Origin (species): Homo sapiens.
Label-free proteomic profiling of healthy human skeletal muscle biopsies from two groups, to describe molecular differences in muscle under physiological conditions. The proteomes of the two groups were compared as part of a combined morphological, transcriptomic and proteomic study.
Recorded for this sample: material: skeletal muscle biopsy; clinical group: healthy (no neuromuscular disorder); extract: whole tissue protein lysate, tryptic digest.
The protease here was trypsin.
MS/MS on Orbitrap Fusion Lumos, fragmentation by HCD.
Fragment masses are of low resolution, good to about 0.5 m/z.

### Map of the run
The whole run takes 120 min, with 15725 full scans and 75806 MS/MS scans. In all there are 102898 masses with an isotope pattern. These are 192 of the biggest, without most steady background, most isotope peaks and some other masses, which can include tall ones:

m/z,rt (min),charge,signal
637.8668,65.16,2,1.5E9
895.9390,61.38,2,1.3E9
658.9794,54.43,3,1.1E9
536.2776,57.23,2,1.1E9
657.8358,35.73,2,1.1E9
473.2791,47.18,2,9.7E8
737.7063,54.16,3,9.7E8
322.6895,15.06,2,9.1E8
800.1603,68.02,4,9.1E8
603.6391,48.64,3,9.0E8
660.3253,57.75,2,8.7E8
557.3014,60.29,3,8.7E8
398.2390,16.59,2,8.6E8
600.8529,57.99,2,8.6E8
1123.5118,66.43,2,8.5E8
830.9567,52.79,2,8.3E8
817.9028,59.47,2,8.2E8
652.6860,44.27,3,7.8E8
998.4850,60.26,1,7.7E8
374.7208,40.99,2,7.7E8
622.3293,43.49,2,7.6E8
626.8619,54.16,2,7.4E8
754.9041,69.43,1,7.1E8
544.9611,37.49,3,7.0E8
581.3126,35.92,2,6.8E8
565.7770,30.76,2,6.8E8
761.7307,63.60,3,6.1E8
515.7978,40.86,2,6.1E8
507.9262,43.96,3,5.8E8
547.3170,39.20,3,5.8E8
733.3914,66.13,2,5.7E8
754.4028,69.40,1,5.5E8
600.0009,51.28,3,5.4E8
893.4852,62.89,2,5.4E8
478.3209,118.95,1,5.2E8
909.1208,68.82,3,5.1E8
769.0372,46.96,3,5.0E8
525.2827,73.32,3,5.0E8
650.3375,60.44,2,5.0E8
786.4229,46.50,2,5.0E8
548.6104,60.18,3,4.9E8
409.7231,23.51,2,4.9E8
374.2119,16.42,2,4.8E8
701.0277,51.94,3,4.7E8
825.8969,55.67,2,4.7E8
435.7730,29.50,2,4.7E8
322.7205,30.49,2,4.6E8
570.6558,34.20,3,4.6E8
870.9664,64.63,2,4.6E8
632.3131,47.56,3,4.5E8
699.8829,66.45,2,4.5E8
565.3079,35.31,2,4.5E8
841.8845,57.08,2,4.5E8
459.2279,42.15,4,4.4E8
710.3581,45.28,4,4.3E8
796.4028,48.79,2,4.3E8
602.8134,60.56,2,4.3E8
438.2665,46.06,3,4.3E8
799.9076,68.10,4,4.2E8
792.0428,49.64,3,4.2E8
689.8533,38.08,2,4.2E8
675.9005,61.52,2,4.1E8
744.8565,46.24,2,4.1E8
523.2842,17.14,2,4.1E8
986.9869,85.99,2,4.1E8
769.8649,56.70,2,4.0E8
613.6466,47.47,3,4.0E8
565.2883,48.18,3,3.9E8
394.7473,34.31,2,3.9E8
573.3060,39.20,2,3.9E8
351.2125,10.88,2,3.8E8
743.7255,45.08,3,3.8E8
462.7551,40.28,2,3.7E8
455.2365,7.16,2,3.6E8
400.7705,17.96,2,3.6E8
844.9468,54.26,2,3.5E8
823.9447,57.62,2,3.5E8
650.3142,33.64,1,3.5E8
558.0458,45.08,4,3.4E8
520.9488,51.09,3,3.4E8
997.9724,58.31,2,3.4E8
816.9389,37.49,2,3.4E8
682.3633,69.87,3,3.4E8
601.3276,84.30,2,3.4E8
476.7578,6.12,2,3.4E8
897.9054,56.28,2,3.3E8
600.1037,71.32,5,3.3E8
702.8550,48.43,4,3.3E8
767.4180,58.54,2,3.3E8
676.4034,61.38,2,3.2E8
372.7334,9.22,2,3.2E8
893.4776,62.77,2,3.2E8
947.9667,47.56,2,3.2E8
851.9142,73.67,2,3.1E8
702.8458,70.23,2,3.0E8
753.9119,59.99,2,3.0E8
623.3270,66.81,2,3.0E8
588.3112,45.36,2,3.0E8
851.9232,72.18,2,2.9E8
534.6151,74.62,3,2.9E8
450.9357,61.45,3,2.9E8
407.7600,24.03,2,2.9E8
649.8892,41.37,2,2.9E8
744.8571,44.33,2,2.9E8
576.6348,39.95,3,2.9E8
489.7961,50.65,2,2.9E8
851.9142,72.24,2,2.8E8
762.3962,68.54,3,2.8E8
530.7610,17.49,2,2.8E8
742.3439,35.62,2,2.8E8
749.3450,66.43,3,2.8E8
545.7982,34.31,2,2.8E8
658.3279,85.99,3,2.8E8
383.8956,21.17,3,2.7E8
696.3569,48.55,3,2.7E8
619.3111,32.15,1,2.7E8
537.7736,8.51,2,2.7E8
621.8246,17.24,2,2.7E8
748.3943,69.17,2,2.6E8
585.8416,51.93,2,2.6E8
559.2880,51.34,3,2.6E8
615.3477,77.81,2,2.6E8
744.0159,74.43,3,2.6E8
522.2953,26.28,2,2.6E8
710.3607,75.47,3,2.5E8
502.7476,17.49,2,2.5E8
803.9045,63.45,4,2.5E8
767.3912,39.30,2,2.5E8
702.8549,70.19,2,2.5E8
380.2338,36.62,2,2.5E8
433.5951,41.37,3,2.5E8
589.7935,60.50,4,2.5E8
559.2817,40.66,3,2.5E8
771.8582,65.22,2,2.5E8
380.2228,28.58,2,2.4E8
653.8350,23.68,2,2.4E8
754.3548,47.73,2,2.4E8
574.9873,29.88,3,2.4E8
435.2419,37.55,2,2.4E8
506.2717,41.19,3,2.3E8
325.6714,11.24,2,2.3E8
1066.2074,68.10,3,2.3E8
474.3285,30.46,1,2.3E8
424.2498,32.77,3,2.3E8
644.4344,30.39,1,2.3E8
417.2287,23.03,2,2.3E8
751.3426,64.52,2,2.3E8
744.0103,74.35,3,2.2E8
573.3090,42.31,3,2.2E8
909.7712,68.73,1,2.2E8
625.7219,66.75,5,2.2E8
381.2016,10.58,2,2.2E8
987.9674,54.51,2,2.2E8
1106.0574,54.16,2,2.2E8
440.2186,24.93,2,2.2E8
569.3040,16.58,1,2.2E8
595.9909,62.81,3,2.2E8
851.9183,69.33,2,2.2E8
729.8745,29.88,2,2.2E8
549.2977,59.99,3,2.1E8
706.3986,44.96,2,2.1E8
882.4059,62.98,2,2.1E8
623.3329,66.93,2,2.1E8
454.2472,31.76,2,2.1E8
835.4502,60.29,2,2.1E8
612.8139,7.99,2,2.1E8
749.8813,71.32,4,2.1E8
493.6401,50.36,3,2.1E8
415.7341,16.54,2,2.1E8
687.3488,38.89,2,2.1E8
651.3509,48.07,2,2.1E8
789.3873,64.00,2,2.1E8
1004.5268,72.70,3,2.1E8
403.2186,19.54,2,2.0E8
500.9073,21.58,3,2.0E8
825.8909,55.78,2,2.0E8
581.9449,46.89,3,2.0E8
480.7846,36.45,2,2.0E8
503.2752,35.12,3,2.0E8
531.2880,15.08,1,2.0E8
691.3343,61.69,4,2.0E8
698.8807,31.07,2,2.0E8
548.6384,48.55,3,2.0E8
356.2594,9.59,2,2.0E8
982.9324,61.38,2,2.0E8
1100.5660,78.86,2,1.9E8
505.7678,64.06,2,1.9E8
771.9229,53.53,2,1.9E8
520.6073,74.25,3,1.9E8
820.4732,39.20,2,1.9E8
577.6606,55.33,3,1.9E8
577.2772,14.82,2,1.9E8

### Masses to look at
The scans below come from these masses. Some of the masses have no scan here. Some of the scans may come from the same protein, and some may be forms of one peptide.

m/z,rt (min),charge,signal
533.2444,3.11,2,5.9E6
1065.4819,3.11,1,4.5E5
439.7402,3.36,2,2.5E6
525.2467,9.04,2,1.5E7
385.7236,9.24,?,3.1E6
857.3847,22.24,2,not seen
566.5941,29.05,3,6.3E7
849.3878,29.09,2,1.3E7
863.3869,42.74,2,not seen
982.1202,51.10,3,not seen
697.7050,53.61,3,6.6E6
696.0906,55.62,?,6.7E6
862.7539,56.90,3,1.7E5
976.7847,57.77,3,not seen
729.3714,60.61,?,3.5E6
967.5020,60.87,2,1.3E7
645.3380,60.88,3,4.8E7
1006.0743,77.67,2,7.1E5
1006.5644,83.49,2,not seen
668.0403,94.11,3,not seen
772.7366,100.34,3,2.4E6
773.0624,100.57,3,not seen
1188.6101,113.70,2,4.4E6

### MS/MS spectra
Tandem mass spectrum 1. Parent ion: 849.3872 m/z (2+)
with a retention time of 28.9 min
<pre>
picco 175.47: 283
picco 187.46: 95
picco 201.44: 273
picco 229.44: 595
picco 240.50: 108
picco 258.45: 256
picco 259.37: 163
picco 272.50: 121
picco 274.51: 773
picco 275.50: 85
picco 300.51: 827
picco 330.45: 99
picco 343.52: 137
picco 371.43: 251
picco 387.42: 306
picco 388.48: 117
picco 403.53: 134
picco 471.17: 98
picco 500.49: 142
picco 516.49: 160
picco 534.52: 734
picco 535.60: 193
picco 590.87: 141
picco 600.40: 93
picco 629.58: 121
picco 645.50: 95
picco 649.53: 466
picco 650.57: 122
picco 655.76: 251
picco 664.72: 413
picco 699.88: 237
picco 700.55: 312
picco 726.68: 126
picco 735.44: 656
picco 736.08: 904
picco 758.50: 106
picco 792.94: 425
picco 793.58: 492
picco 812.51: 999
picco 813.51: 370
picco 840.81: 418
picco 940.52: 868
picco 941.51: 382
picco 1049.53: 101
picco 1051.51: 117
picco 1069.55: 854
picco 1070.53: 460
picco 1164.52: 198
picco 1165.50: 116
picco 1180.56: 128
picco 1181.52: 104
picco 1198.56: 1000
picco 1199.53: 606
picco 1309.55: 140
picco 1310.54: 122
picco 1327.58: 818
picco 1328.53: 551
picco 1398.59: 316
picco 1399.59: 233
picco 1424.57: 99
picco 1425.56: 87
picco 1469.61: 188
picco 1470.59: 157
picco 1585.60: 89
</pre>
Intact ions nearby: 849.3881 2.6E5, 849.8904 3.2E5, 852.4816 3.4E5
Sequence: IDAAEEEKYDMEVR
Confidence in the match: confident
Other candidates: nothing close
From: Troponin I, fast skeletal muscle (TNNI2, P48788)
Interpreted peaks: 175.47 [y1], 201.44 [a2], 229.44 [b2], 272.50 [a3], 274.51 [y2], 300.51 [b3], 343.52 [a4], 371.43 [b4], 403.53 [y3], 471.17 [y7^2+], 500.49 [b5], 516.49 [y4-H2O or b9-H2O^2+], 534.52 [y4], 629.58 [b6], 649.53 [y5], 650.57 [y5 iso1], 664.72 [y10^2+], 699.88 [y11^2+], 726.68 [y12-H2O^2+], 735.44 [y12^2+], 758.50 [b7], 792.94 [y13^2+], 812.51 [y6], 813.51 [y6 iso1], 840.81 [parent-H2O^2+], 940.52 [y7], 941.51 [y7 iso1], 1049.53 [b9], 1069.55 [y8], 1070.53 [y8 iso1], 1164.52 [b10], 1165.50 [b10 iso1], 1198.56 [y9], 1199.53 [y9 iso1], 1327.58 [y10], 1328.53 [y10 iso1], 1398.59 [y11], 1399.59 [y11 iso1], 1424.57 [b12], 1425.56 [b12 iso1], 1469.61 [y12], 1470.59 [y12 iso1]

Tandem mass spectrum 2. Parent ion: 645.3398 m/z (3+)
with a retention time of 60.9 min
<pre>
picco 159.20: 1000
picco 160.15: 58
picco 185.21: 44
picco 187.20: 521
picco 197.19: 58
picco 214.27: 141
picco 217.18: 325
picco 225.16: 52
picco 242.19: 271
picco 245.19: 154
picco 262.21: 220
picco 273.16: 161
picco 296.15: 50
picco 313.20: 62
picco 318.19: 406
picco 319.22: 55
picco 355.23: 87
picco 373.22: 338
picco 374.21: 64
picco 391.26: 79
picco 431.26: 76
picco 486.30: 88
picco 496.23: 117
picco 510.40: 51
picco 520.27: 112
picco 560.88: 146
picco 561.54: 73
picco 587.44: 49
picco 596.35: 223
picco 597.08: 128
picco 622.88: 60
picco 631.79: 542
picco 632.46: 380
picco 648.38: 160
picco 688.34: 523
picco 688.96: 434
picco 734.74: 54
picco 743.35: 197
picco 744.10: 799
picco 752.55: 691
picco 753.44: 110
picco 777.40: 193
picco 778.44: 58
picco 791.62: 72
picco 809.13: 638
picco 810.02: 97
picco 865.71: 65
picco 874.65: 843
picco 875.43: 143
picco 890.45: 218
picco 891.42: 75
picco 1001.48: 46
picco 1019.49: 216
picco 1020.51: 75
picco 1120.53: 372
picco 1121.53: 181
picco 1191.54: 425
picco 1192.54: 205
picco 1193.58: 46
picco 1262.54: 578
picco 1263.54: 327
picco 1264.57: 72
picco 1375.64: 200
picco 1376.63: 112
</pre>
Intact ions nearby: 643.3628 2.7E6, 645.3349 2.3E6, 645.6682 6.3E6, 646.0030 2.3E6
Sequence: SVMLQIAATELEKEESR
Confidence in the match: probable
Other candidates: nothing close
From: Troponin I, fast skeletal muscle (TNNI2, P48788)
Interpreted peaks: 159.20 [a2], 187.20 [b2], 245.19 [y2-NH3], 262.21 [y2], 318.19 [b3], 391.26 [y3], 431.26 [b4], 510.40 [y8^2+], 520.27 [y4], 560.88 [y9^2+], 587.44 [y10-H2O^2+], 596.35 [y10^2+], 622.88 [y11-H2O^2+], 631.79 [y11^2+], 648.38 [y5], 688.34 [y12^2+], 743.35 [b7], 752.55 [y13^2+], 777.40 [y6], 778.44 [y6 iso1], 809.13 [y14^2+], 874.65 [y15^2+], 890.45 [y7], 891.42 [y7 iso1], 1001.48 [y8-H2O], 1019.49 [y8], 1020.51 [y8 iso1], 1120.53 [y9], 1121.53 [y9 iso1], 1191.54 [y10], 1192.54 [y10 iso1], 1262.54 [y11], 1263.54 [y11 iso1], 1375.64 [y12], 1376.63 [y12 iso1]

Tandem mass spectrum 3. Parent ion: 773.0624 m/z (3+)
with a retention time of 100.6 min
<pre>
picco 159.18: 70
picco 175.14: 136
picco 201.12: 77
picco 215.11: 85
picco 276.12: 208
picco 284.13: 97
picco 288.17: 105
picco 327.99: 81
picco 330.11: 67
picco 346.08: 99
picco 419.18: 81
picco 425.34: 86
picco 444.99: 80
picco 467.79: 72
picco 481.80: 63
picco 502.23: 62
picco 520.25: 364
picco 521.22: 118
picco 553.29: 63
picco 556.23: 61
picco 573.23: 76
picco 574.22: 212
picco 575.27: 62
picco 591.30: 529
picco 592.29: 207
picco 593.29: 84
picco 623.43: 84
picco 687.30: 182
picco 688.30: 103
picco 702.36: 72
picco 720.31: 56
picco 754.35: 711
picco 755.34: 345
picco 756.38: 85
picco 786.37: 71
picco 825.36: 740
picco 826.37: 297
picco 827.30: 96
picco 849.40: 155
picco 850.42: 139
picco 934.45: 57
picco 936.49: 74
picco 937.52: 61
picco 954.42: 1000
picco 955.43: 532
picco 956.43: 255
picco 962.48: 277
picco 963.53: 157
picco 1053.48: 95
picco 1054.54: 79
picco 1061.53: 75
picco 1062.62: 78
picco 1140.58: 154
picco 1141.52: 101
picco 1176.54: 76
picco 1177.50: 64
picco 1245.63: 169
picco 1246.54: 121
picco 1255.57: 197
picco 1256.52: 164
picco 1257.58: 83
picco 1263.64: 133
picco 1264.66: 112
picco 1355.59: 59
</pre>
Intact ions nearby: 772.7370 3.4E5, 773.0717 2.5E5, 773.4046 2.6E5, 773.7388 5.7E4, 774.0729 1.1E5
Sequence: FKPFTVEIVDSVEAYATMLR at M+1
Confidence in the match: possible
Other candidates: nothing close
From: Phosphoglucomutase-1 (PGM1, P36871), if the peptide is right
Interpreted peaks: 175.14 [y1], 276.12 [b2], 288.17 [y2], 419.18 [y3], 425.34 [b7^2+], 481.80 [b8^2+], 520.25 [y4 or b4], 573.23 [y5-H2O], 574.22 [y5-NH3], 575.27 [y5-NH3 iso1], 591.30 [y5], 592.29 [y5 iso1], 623.43 [b11-H2O^2+], 702.36 [b6-H2O], 720.31 [b6], 754.35 [y6], 755.34 [y6 iso1], 825.36 [y7], 826.37 [y7 iso1], 849.40 [b7], 934.45 [a8], 936.49 [y8-H2O], 954.42 [y8], 955.43 [y8 iso1], 962.48 [b8], 963.53 [b8 iso1], 1053.48 [y9], 1054.54 [y9 iso1], 1061.53 [b9], 1062.62 [b19-H2O^2+], 1140.58 [y10], 1141.52 [y10 iso1], 1176.54 [b10], 1177.50 [b10 iso1], 1245.63 [b11-H2O], 1246.54 [b11-H2O iso1], 1255.57 [y11], 1256.52 [y11 iso1], 1263.64 [b11], 1264.66 [b11 iso1]

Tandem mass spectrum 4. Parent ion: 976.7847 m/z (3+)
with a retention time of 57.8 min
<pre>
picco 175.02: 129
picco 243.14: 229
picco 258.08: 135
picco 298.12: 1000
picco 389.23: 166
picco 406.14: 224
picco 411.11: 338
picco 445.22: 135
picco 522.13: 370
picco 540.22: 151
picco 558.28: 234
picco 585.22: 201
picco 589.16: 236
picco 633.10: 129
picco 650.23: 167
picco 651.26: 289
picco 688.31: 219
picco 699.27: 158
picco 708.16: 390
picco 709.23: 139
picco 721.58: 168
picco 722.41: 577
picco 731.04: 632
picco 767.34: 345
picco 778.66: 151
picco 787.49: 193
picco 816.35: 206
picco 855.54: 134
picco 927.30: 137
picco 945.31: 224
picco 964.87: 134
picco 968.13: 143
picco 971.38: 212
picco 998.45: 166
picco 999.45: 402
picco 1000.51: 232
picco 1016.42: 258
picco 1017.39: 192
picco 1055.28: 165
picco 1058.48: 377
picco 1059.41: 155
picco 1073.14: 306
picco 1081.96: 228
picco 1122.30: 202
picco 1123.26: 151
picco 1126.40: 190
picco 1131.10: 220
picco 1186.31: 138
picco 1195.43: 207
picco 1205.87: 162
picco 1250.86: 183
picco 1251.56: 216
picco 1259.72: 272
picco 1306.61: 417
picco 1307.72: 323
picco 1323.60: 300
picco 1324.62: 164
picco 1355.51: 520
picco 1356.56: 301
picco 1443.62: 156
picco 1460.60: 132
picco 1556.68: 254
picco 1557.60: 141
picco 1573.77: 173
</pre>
Sequence: QNYLAEHC[Carbamidomethyl]PPLHIPGSMSEVQELC[Trioxidation]K
Confidence in the match: probable
Other candidates: nothing close
From: Troponin I, fast skeletal muscle (TNNI2, P48788)
Interpreted peaks: 243.14 [b2], 298.12 [y2], 406.14 [b3], 411.11 [y3], 540.22 [y4], 650.23 [y5-H2O], 651.26 [y5-NH3], 731.04 [b12^2+], 767.34 [y6], 787.49 [b13^2+], 855.54 [b15-H2O^2+], 998.45 [b8-H2O], 999.45 [b8-NH3], 1000.51 [b8-NH3 iso1], 1016.42 [b8], 1017.39 [b8 iso1], 1081.96 [b19^2+], 1131.10 [b20^2+], 1195.43 [b21^2+], 1205.87 [y21^2+], 1259.72 [b22^2+], 1306.61 [b11-NH3], 1307.72 [b11-NH3 iso1], 1323.60 [b11], 1324.62 [b11 iso1], 1355.51 [y12], 1356.56 [y12 iso1], 1443.62 [b12-NH3], 1460.60 [b12], 1556.68 [b13-NH3], 1557.60 [b13-NH3 iso1], 1573.77 [b13]

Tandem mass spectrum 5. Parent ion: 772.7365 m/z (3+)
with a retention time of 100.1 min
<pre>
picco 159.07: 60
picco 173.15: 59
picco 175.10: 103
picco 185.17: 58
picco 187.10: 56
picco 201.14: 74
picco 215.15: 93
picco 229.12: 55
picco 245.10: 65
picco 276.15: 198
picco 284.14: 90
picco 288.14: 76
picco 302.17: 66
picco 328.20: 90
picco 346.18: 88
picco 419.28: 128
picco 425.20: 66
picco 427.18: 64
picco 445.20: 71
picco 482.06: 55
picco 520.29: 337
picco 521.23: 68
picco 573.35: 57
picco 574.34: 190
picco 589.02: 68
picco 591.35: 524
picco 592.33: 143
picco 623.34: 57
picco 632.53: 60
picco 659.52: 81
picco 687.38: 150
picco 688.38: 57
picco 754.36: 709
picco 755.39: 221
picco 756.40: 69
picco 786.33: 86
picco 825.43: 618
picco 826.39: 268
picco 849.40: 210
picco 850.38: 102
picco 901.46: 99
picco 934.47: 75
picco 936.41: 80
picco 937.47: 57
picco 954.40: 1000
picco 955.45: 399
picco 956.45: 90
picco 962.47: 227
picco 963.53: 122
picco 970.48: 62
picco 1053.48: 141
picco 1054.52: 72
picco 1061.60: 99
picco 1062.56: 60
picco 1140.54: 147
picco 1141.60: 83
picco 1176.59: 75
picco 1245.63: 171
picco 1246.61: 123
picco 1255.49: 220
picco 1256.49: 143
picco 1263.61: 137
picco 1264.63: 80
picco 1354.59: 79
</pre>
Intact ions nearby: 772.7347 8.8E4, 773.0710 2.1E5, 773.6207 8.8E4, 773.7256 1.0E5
Sequence: FKPFTVEIVDSVEAYATMLR
Confidence in the match: confident
Other candidates: nothing close
From: Phosphoglucomutase-1 (PGM1, P36871)
Interpreted peaks: 175.10 [y1], 187.10 [b3^2+], 276.15 [b2], 288.14 [y2], 419.28 [y3], 425.20 [b7^2+], 520.29 [y4 or b4], 573.35 [y5-H2O], 574.34 [y5-NH3], 589.02 [b10^2+], 591.35 [y5], 592.33 [y5 iso1], 623.34 [b11-H2O^2+], 632.53 [b11^2+], 754.36 [y6], 755.39 [y6 iso1], 825.43 [y7], 826.39 [y7 iso1], 849.40 [b7], 850.38 [b7 iso1], 934.47 [a8], 936.41 [y8-H2O], 954.40 [y8], 955.45 [y8 iso1], 962.47 [b8], 963.53 [b8 iso1], 1053.48 [y9], 1054.52 [y9 iso1], 1061.60 [b9], 1140.54 [y10], 1141.60 [y10 iso1], 1176.59 [b10], 1245.63 [b11-H2O], 1246.61 [b11-H2O iso1], 1255.49 [y11], 1256.49 [y11 iso1], 1263.61 [b11], 1264.63 [b11 iso1], 1354.59 [y12]

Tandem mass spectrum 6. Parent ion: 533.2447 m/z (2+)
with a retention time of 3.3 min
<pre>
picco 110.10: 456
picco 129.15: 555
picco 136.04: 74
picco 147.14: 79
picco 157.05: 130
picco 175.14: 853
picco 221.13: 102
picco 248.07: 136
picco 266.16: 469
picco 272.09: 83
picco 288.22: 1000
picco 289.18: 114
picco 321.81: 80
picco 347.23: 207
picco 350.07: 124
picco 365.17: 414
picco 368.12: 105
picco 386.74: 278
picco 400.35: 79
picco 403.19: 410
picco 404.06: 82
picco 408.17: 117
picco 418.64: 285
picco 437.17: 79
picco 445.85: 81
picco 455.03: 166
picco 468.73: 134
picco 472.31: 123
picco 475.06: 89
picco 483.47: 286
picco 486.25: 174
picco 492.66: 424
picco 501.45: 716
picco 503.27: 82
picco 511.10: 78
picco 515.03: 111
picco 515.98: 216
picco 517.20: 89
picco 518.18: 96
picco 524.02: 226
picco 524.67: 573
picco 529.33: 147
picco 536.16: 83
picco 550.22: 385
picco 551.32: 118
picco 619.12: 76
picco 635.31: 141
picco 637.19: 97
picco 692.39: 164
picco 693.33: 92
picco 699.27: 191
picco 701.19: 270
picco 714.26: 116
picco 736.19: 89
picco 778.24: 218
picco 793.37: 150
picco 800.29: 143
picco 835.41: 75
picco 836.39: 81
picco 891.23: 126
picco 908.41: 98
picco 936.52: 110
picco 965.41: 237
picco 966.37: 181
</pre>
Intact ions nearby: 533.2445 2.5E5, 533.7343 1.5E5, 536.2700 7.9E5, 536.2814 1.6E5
Sequence: HKVC[Trioxidation]M[Oxidation]DLR
Confidence in the match: probable
Other candidates: nothing close
From: Troponin I, fast skeletal muscle (TNNI2, P48788)
Interpreted peaks: 157.05 [y1-H2O], 175.14 [y1], 248.07 [b2-H2O], 266.16 [b2], 288.22 [y2], 347.23 [b3-H2O], 365.17 [b3], 403.19 [y3], 404.06 [y3 iso1], 437.17 [b7-H2O^2+], 524.67 [parent-H2O^2+], 550.22 [y4], 551.32 [y4 iso1], 701.19 [y5], 778.24 [b6], 800.29 [y6], 891.23 [b7]

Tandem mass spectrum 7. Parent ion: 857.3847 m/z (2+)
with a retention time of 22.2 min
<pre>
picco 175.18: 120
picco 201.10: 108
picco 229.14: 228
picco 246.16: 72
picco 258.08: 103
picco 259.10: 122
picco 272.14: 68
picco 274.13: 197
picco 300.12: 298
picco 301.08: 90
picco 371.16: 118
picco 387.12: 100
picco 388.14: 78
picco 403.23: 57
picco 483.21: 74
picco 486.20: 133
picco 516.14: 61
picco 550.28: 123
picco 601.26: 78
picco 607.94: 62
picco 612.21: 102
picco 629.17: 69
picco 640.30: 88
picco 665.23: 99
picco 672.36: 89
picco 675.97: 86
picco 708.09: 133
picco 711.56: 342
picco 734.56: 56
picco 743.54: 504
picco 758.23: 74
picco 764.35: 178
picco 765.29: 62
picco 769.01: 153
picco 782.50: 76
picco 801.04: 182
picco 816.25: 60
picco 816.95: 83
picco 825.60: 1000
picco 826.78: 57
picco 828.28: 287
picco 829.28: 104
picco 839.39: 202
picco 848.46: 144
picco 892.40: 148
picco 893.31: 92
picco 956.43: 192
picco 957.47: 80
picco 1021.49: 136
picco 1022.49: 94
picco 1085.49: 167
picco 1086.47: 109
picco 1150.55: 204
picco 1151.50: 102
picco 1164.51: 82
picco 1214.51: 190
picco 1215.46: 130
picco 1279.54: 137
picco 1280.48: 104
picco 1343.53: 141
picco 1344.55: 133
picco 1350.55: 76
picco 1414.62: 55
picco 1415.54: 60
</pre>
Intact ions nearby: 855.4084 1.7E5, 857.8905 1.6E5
Compared with scan 1, the neutral mass is about 15.99 Da heavier. The peaks in common include scan 1's b3, b4, b6, b7, b10, y1, y2 and y3. Moved by the same mass: that scan's y4 to 550.28, y5 to 665.23, y6 to 828.28, y7 to 956.43, y8 to 1085.49.
Sequence: IDAAEEEKYDM[Oxidation]EVR
Confidence in the match: confident
Other candidates: nothing close
From: Troponin I, fast skeletal muscle (TNNI2, P48788)
Interpreted peaks: 175.18 [y1], 201.10 [a2], 229.14 [b2], 272.14 [a3], 274.13 [y2], 300.12 [b3], 371.16 [b4], 403.23 [y3], 483.21 [b5-NH3], 550.28 [y4], 601.26 [a6], 607.94 [y9^2+], 612.21 [b6-NH3], 629.17 [b6], 665.23 [y5], 672.36 [y10^2+], 743.54 [y12^2+], 758.23 [b7], 801.04 [y13^2+], 828.28 [y6], 829.28 [y6 iso1], 848.46 [parent-H2O^2+], 956.43 [y7], 957.47 [y7 iso1], 1021.49 [a9], 1085.49 [y8], 1086.47 [y8 iso1], 1164.51 [b10], 1214.51 [y9], 1215.46 [y9 iso1], 1343.53 [y10], 1344.55 [y10 iso1], 1414.62 [y11], 1415.54 [y11 iso1]

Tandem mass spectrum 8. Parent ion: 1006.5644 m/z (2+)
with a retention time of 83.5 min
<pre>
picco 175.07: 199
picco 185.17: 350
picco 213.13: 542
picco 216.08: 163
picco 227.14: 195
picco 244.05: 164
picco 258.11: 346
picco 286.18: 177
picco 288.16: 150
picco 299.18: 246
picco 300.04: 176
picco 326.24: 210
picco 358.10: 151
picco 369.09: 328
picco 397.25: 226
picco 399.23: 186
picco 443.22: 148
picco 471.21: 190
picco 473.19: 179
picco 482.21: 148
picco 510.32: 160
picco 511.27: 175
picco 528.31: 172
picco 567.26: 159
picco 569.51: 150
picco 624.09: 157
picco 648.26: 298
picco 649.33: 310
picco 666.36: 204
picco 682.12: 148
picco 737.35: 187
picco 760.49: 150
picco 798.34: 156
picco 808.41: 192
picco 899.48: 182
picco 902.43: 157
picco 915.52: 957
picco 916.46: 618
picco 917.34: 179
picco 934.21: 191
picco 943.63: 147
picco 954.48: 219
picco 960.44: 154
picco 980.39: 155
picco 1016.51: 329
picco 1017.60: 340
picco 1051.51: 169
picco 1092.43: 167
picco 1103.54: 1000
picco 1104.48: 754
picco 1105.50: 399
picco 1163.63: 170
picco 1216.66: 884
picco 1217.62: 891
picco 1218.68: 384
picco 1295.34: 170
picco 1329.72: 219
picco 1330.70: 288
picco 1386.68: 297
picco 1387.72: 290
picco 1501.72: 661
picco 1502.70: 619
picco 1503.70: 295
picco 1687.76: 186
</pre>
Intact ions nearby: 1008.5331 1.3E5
Sequence: LVIGQN[Deamidated]GILSTPAVSC[Carbamidomethyl]IIR
Confidence in the match: probable
Other candidates: nothing close
From: Phosphoglucomutase-1 (PGM1, P36871)
Interpreted peaks: 175.07 [y1], 185.17 [a2], 213.13 [b2], 288.16 [y2], 326.24 [b3], 511.27 [b5], 648.26 [y5], 666.36 [b7-NH3], 915.52 [y8], 916.46 [y8 iso1], 1016.51 [y9], 1103.54 [y10], 1104.48 [y10 iso1], 1216.66 [y11], 1329.72 [y12], 1386.68 [y13], 1387.72 [y13 iso1], 1501.72 [y14], 1502.70 [y14 iso1]

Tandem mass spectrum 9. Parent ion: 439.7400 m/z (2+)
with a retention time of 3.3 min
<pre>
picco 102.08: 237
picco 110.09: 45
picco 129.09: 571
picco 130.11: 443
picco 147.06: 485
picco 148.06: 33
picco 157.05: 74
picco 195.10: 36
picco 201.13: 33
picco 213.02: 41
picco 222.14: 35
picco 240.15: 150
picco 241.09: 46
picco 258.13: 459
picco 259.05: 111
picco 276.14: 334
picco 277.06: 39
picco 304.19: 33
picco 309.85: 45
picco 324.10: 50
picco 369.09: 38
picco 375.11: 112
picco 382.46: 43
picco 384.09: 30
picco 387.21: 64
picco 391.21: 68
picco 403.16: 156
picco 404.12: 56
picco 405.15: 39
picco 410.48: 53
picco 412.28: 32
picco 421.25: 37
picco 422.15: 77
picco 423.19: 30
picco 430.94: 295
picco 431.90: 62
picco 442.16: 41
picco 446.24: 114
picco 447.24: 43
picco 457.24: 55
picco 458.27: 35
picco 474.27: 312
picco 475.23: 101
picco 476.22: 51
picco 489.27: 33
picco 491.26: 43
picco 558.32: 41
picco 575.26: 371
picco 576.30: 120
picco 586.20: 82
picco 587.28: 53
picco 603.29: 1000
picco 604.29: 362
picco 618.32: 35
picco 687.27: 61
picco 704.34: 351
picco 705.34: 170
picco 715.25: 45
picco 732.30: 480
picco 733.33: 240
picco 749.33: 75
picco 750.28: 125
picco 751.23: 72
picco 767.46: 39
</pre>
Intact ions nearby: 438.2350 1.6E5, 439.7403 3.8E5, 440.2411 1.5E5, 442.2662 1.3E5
Sequence: RFVAEEK
Confidence in the match: likely
Other candidates: KM[Oxidation]AQKEK - unlikely
The evidence is split between these peptides.
Interpreted peaks (top candidate): 129.09 [a1], 147.06 [y1], 258.13 [y2-H2O], 276.14 [y2 or a2], 304.19 [b2], 375.11 [a3], 387.21 [y3-H2O], 403.16 [b3], 404.12 [b3 iso1], 405.15 [y3], 430.94 [parent-H2O^2+], 446.24 [a4], 457.24 [b4-NH3], 474.27 [b4], 475.23 [b4 iso1], 558.32 [y5-NH3], 575.26 [y5], 576.30 [y5 iso1], 586.20 [b5-NH3], 603.29 [b5], 604.29 [b5 iso1], 715.25 [b6-NH3], 732.30 [b6], 733.33 [b6 iso1]

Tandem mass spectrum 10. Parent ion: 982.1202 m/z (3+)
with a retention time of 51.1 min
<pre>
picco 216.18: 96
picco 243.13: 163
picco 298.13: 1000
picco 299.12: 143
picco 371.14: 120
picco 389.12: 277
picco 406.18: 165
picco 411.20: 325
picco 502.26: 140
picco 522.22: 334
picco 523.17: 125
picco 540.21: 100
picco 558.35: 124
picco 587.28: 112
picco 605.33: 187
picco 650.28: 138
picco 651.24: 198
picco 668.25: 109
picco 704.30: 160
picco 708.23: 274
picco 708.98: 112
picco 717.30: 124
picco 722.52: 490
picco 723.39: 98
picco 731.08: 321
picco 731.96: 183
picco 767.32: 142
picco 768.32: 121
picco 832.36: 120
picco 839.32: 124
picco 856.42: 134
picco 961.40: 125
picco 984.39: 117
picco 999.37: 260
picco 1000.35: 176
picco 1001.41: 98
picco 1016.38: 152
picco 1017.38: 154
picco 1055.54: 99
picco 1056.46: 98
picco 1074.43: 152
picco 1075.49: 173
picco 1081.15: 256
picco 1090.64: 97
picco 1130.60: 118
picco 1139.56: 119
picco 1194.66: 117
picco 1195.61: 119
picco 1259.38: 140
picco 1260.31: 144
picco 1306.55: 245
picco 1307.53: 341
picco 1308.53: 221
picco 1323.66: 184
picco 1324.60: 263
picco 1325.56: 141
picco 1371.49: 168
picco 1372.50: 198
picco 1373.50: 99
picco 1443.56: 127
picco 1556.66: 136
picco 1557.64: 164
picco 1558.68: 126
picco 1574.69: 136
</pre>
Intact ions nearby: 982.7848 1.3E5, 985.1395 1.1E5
Against scan 4, this peptide measures about 16.01 Da heavier. Recurring here: scan 4's b3, b8, b11, b12^2+, y2, y3, y4 and y6. Moved by the same mass: that scan's y12 to 1371.49.
Sequence: QNYLAEHC[Carbamidomethyl]PPLHIP[Oxidation]GSMSEVQELC[Trioxidation]K
Confidence in the match: possible
Other candidates: QNYLAEHC[Carbamidomethyl]PPLHIPGSM[Oxidation]SEVQELC[Trioxidation]K - possible
The site of the modification is ambiguous.
From: Troponin I, fast skeletal muscle (TNNI2, P48788)
Interpreted peaks (top candidate): 243.13 [b2], 298.13 [y2], 389.12 [b3-NH3], 406.18 [b3], 411.20 [y3], 502.26 [b4-NH3], 522.22 [y4-H2O], 540.21 [y4], 650.28 [y5-H2O], 651.24 [y5-NH3], 668.25 [y5], 731.08 [b12^2+], 767.32 [y6], 856.42 [b7], 999.37 [b8-NH3], 1000.35 [b8-NH3 iso1], 1016.38 [b8], 1306.55 [b11-NH3], 1323.66 [b11], 1324.60 [b23^2+], 1371.49 [y12]

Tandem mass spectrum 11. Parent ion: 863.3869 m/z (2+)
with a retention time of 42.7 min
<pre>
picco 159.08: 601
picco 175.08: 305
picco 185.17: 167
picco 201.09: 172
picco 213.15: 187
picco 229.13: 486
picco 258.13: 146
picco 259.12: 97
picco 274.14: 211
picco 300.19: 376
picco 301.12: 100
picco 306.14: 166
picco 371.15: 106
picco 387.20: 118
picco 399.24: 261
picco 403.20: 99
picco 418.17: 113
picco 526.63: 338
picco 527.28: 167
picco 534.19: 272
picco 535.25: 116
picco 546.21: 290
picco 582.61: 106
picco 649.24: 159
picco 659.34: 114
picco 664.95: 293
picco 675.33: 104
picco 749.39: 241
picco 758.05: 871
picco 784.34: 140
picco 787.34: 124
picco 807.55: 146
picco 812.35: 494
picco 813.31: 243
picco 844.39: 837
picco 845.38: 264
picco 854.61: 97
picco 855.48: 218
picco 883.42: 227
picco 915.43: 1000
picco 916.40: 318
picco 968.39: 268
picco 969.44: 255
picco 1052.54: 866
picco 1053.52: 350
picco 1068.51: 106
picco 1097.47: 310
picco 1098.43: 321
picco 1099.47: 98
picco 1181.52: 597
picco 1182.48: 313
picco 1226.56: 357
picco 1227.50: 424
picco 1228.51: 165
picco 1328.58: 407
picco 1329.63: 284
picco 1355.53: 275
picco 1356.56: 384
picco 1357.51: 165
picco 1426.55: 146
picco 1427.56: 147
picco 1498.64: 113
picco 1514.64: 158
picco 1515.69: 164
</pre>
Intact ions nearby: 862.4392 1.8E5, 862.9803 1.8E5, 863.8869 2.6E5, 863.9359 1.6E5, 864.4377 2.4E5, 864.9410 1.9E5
Compared with scan 1, this peptide measures about 28.00 Da heavier. The peaks in common include scan 1's b3, b4, y1, y2, y3, y4, y5 and y6. Moved by the same mass: scan 1's y7 to 968.39, y8 to 1097.47, y9 to 1226.56, y10 to 1355.53, y11 to 1426.55.
Sequence: IDAAEEEK[Formyl]YDMEVR
Confidence in the match: probable
Other candidates: nothing close
From: Troponin I, fast skeletal muscle (TNNI2, P48788)
Interpreted peaks: 175.08 [y1], 201.09 [a2], 229.13 [b2], 274.14 [y2], 300.19 [b3], 371.15 [b4], 403.20 [y3], 534.19 [y4], 535.25 [y4 iso1], 649.24 [y5], 749.39 [y12^2+], 812.35 [y6], 813.31 [y6 iso1], 854.61 [parent-H2O^2+], 968.39 [y7], 1097.47 [y8], 1226.56 [y9], 1355.53 [y10], 1426.55 [y11], 1427.56 [y11 iso1]

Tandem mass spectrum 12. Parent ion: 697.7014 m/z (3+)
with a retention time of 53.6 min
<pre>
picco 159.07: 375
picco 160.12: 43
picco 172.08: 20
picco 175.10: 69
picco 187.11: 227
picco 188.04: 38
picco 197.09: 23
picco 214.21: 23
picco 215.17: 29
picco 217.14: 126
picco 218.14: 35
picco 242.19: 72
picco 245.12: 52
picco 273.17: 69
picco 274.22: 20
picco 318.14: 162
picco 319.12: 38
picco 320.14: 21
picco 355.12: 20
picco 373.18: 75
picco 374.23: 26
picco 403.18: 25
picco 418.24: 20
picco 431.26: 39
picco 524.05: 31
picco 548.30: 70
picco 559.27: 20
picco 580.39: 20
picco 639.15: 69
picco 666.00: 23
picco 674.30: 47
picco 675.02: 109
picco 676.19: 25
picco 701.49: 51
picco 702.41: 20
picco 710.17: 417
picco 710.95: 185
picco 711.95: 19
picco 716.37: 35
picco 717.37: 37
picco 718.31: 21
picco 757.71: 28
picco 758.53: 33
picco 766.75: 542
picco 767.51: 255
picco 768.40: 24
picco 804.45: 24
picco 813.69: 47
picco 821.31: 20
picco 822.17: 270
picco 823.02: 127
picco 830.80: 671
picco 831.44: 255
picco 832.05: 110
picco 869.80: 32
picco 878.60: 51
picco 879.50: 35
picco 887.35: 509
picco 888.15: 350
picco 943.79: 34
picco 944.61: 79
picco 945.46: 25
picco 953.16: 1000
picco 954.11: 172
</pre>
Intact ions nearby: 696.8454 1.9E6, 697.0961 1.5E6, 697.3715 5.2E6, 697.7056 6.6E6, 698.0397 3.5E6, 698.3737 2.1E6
Sequence: SVMLQIAATELEKEESRR at M+1
Confidence in the match: possible
Other candidates: SVMLQ[Deamidated]IAATELEKEESRR - unlikely
The 1 Da shift has two readings: isotope or deamidation.
From: Troponin I, fast skeletal muscle (TNNI2, P48788), if the peptide is right
Interpreted peaks (top candidate): 159.07 [a2], 175.10 [y1], 187.11 [b2], 318.14 [b3], 418.24 [y3], 431.26 [b4], 559.27 [b5], 674.30 [y11^2+], 710.17 [y12^2+], 766.75 [y13^2+], 804.45 [y6], 830.80 [y14^2+], 887.35 [y15^2+]

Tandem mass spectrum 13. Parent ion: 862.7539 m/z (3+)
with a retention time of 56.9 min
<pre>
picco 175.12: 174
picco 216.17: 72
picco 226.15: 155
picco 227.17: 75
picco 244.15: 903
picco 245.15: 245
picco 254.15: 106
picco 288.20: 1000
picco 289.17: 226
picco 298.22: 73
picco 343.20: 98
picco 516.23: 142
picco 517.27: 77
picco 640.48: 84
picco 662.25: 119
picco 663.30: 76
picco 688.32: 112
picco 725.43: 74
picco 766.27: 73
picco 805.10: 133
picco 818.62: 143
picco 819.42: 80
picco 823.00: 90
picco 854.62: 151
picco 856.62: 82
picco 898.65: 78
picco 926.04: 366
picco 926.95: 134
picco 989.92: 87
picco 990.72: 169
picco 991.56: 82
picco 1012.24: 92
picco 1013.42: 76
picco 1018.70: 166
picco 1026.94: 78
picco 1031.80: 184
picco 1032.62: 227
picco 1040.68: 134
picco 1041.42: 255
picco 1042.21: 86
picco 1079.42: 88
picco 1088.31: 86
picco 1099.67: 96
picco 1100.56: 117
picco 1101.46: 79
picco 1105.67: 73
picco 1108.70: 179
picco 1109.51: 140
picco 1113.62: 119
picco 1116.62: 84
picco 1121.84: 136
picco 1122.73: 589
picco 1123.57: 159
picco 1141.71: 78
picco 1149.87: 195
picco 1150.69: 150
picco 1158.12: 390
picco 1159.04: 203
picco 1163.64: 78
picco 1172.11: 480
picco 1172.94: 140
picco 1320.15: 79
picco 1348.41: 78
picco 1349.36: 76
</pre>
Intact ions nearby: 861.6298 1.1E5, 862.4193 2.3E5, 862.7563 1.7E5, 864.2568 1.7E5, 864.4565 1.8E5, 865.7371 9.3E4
Sequence: not identified

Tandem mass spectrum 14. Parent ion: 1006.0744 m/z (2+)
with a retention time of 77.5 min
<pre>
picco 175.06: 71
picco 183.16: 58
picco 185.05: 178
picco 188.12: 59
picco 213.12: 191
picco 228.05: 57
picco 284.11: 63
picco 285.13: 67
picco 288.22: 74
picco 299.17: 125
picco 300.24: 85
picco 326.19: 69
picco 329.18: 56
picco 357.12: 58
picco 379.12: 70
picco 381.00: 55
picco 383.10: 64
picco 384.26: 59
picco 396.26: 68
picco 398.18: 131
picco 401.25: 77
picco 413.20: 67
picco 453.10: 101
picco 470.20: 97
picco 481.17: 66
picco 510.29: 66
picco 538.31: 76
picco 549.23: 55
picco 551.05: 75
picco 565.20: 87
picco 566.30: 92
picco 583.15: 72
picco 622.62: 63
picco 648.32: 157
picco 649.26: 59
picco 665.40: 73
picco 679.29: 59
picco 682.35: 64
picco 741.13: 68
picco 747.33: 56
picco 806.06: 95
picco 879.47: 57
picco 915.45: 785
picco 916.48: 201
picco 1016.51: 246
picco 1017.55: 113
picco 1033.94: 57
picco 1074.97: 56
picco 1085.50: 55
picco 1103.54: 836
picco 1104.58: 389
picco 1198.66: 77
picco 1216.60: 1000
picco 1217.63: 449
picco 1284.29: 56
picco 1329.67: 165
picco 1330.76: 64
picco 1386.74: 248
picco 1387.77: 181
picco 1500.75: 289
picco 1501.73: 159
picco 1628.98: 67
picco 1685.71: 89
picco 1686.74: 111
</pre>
Against scan 8, this peptide measures about 0.98 Da lighter. Recurring here: that scan's y2, y5, y8, y9, y10, y11, y12 and y13.
Sequence: LVIGQNGILSTPAVSC[Carbamidomethyl]IIR
Confidence in the match: confident
Other candidates: nothing close
From: Phosphoglucomutase-1 (PGM1, P36871)
Interpreted peaks: 175.06 [y1], 185.05 [a2], 213.12 [b2], 288.22 [y2], 326.19 [b3], 401.25 [y3], 648.32 [y5], 649.26 [y5 iso1], 682.35 [b7], 747.33 [y6], 806.06 [y15-H2O^2+], 915.45 [y8], 916.48 [y8 iso1], 1016.51 [y9], 1017.55 [y9 iso1], 1085.50 [y10-H2O], 1103.54 [y10], 1104.58 [y10 iso1], 1198.66 [y11-H2O], 1216.60 [y11], 1217.63 [y11 iso1], 1329.67 [y12], 1330.76 [y12 iso1], 1386.74 [y13], 1387.77 [y13 iso1], 1500.75 [y14], 1501.73 [y14 iso1], 1628.98 [y15], 1685.71 [y16], 1686.74 [y16 iso1]

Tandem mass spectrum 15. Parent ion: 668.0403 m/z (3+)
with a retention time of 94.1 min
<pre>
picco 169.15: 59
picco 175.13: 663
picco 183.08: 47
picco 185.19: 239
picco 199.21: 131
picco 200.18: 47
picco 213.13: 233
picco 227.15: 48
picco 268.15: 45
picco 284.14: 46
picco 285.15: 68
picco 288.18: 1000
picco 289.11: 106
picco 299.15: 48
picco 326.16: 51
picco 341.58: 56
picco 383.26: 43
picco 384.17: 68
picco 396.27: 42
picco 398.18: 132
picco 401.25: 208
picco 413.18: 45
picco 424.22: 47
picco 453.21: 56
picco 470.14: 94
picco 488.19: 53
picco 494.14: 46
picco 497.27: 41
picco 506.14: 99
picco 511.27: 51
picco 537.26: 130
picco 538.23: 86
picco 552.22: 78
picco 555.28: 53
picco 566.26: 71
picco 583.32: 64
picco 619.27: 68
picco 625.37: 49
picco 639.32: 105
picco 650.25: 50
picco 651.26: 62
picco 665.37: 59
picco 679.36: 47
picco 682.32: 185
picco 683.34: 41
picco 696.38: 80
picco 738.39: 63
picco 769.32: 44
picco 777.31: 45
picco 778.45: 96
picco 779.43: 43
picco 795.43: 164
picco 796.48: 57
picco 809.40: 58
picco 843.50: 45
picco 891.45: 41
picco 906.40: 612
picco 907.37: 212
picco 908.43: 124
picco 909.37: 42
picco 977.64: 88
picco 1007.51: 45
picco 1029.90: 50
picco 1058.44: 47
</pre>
Against scan 14, this peptide measures about 9.04 Da lighter. Recurring here: scan 14's b2, b3, b7, y1, y2 and y3. Shifted by that mass: scan 14's y5 to 639.32, y6 to 738.39, y8 to 906.40, y9 to 1007.51.
Sequence: LVIGQNGILSTPAVSC[Trioxidation]IIR
Confidence in the match: probable
Other candidates: nothing close
From: Phosphoglucomutase-1 (PGM1, P36871)
Interpreted peaks: 175.13 [y1], 185.19 [a2], 213.13 [b2], 288.18 [y2], 326.16 [b3], 398.18 [b8^2+], 401.25 [y3], 511.27 [b5], 552.22 [y4], 625.37 [b6], 639.32 [y5], 665.37 [b7-NH3], 682.32 [b7], 683.34 [b7 iso1], 738.39 [y6], 778.45 [b8-NH3], 779.43 [b8-NH3 iso1], 795.43 [b8], 796.48 [b8 iso1], 809.40 [y7], 906.40 [y8], 907.37 [y8 iso1], 977.64 [b10-H2O], 1007.51 [y9]

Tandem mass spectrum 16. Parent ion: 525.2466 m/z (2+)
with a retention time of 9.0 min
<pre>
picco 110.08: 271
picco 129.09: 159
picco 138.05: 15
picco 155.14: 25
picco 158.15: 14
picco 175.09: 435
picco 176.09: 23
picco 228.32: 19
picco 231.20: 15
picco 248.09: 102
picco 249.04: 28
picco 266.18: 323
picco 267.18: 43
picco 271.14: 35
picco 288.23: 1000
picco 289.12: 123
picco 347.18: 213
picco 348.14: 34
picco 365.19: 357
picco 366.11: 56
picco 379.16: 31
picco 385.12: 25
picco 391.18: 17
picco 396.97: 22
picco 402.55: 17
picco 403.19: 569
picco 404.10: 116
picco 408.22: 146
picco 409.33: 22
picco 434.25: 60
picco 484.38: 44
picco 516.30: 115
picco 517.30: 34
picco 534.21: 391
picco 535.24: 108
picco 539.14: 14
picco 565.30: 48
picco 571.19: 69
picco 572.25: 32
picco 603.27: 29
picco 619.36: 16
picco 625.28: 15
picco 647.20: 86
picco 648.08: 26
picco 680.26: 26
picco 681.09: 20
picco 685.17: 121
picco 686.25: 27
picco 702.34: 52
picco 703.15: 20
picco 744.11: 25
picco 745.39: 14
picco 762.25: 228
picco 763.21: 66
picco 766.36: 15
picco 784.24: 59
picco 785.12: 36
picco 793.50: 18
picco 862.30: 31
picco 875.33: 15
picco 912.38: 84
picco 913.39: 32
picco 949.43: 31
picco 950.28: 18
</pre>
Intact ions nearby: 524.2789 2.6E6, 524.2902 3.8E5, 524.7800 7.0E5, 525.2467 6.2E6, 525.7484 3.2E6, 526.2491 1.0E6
Relative to scan 6, this peptide measures about 16.00 Da lighter. The peaks in common include that scan's b2, b3, y1, y2 and y3. Moved by the same mass: that scan's b6 to 762.25, b7 to 875.33, y4 to 534.21, y5 to 685.17, y6 to 784.24.
Sequence: HKVC[Trioxidation]MDLR
Confidence in the match: probable
Other candidates: nothing close
From: Troponin I, fast skeletal muscle (TNNI2, P48788)
Interpreted peaks: 175.09 [y1], 248.09 [b2-H2O], 266.18 [b2], 271.14 [y2-NH3], 288.23 [y2], 347.18 [b3-H2O], 365.19 [b3], 366.11 [b3 iso1], 385.12 [y3-H2O], 403.19 [y3], 404.10 [y3 iso1], 534.21 [y4], 535.24 [y4 iso1], 647.20 [b5], 648.08 [b5 iso1], 685.17 [y5], 686.25 [y5 iso1], 762.25 [b6], 763.21 [b6 iso1], 784.24 [y6], 785.12 [y6 iso1], 875.33 [b7], 912.38 [y7], 913.39 [y7 iso1]

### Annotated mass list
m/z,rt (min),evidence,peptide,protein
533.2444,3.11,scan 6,HKVC[Trioxidation]M[Oxidation]DLR,TNNI2
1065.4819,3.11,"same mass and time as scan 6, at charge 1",HKVC[Trioxidation]M[Oxidation]DLR,TNNI2
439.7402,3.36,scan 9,RFVAEEK (uncertain),-
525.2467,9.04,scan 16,HKVC[Trioxidation]MDLR,TNNI2
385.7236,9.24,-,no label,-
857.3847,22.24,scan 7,IDAAEEEKYDM[Oxidation]EVR,TNNI2
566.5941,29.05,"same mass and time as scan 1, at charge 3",IDAAEEEKYDMEVR,TNNI2
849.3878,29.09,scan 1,IDAAEEEKYDMEVR,TNNI2
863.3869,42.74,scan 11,IDAAEEEK[Formyl]YDMEVR,TNNI2
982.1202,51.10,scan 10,QNYLAEHC[Carbamidomethyl]PPLHIP[Oxidation]GSMSEVQELC[Trioxidation]K (site uncertain),TNNI2
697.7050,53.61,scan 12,SVMLQIAATELEKEESRR at M+1 (only a guess),"TNNI2, if the peptide is right"
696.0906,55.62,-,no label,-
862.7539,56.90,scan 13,no label,-
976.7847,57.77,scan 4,QNYLAEHC[Carbamidomethyl]PPLHIPGSMSEVQELC[Trioxidation]K,TNNI2
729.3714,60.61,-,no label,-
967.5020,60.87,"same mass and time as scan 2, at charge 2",SVMLQIAATELEKEESR,TNNI2
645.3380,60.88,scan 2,SVMLQIAATELEKEESR,TNNI2
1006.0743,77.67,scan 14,LVIGQNGILSTPAVSC[Carbamidomethyl]IIR,PGM1
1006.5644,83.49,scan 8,LVIGQN[Deamidated]GILSTPAVSC[Carbamidomethyl]IIR,PGM1
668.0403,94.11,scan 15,LVIGQNGILSTPAVSC[Trioxidation]IIR,PGM1
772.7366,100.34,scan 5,FKPFTVEIVDSVEAYATMLR,PGM1
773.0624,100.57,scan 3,FKPFTVEIVDSVEAYATMLR at M+1 (uncertain),"PGM1, if the peptide is right"
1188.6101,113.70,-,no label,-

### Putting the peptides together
- Scans 1, 2, 4, 6, 7, 10, 11 and 16: 4 peptides of Troponin I, fast skeletal muscle (TNNI2, P48788). These scans cover residues 20-36, 42-66, 72-85 and 131-138 of its 182 residues. Scan 12 may belong here too.
- Scans 5, 8, 14 and 15: 2 peptides of Phosphoglucomutase-1 (PGM1, P36871). These scans cover residues 86-104 and 181-200 of its 562 residues. Scan 3 may belong here too.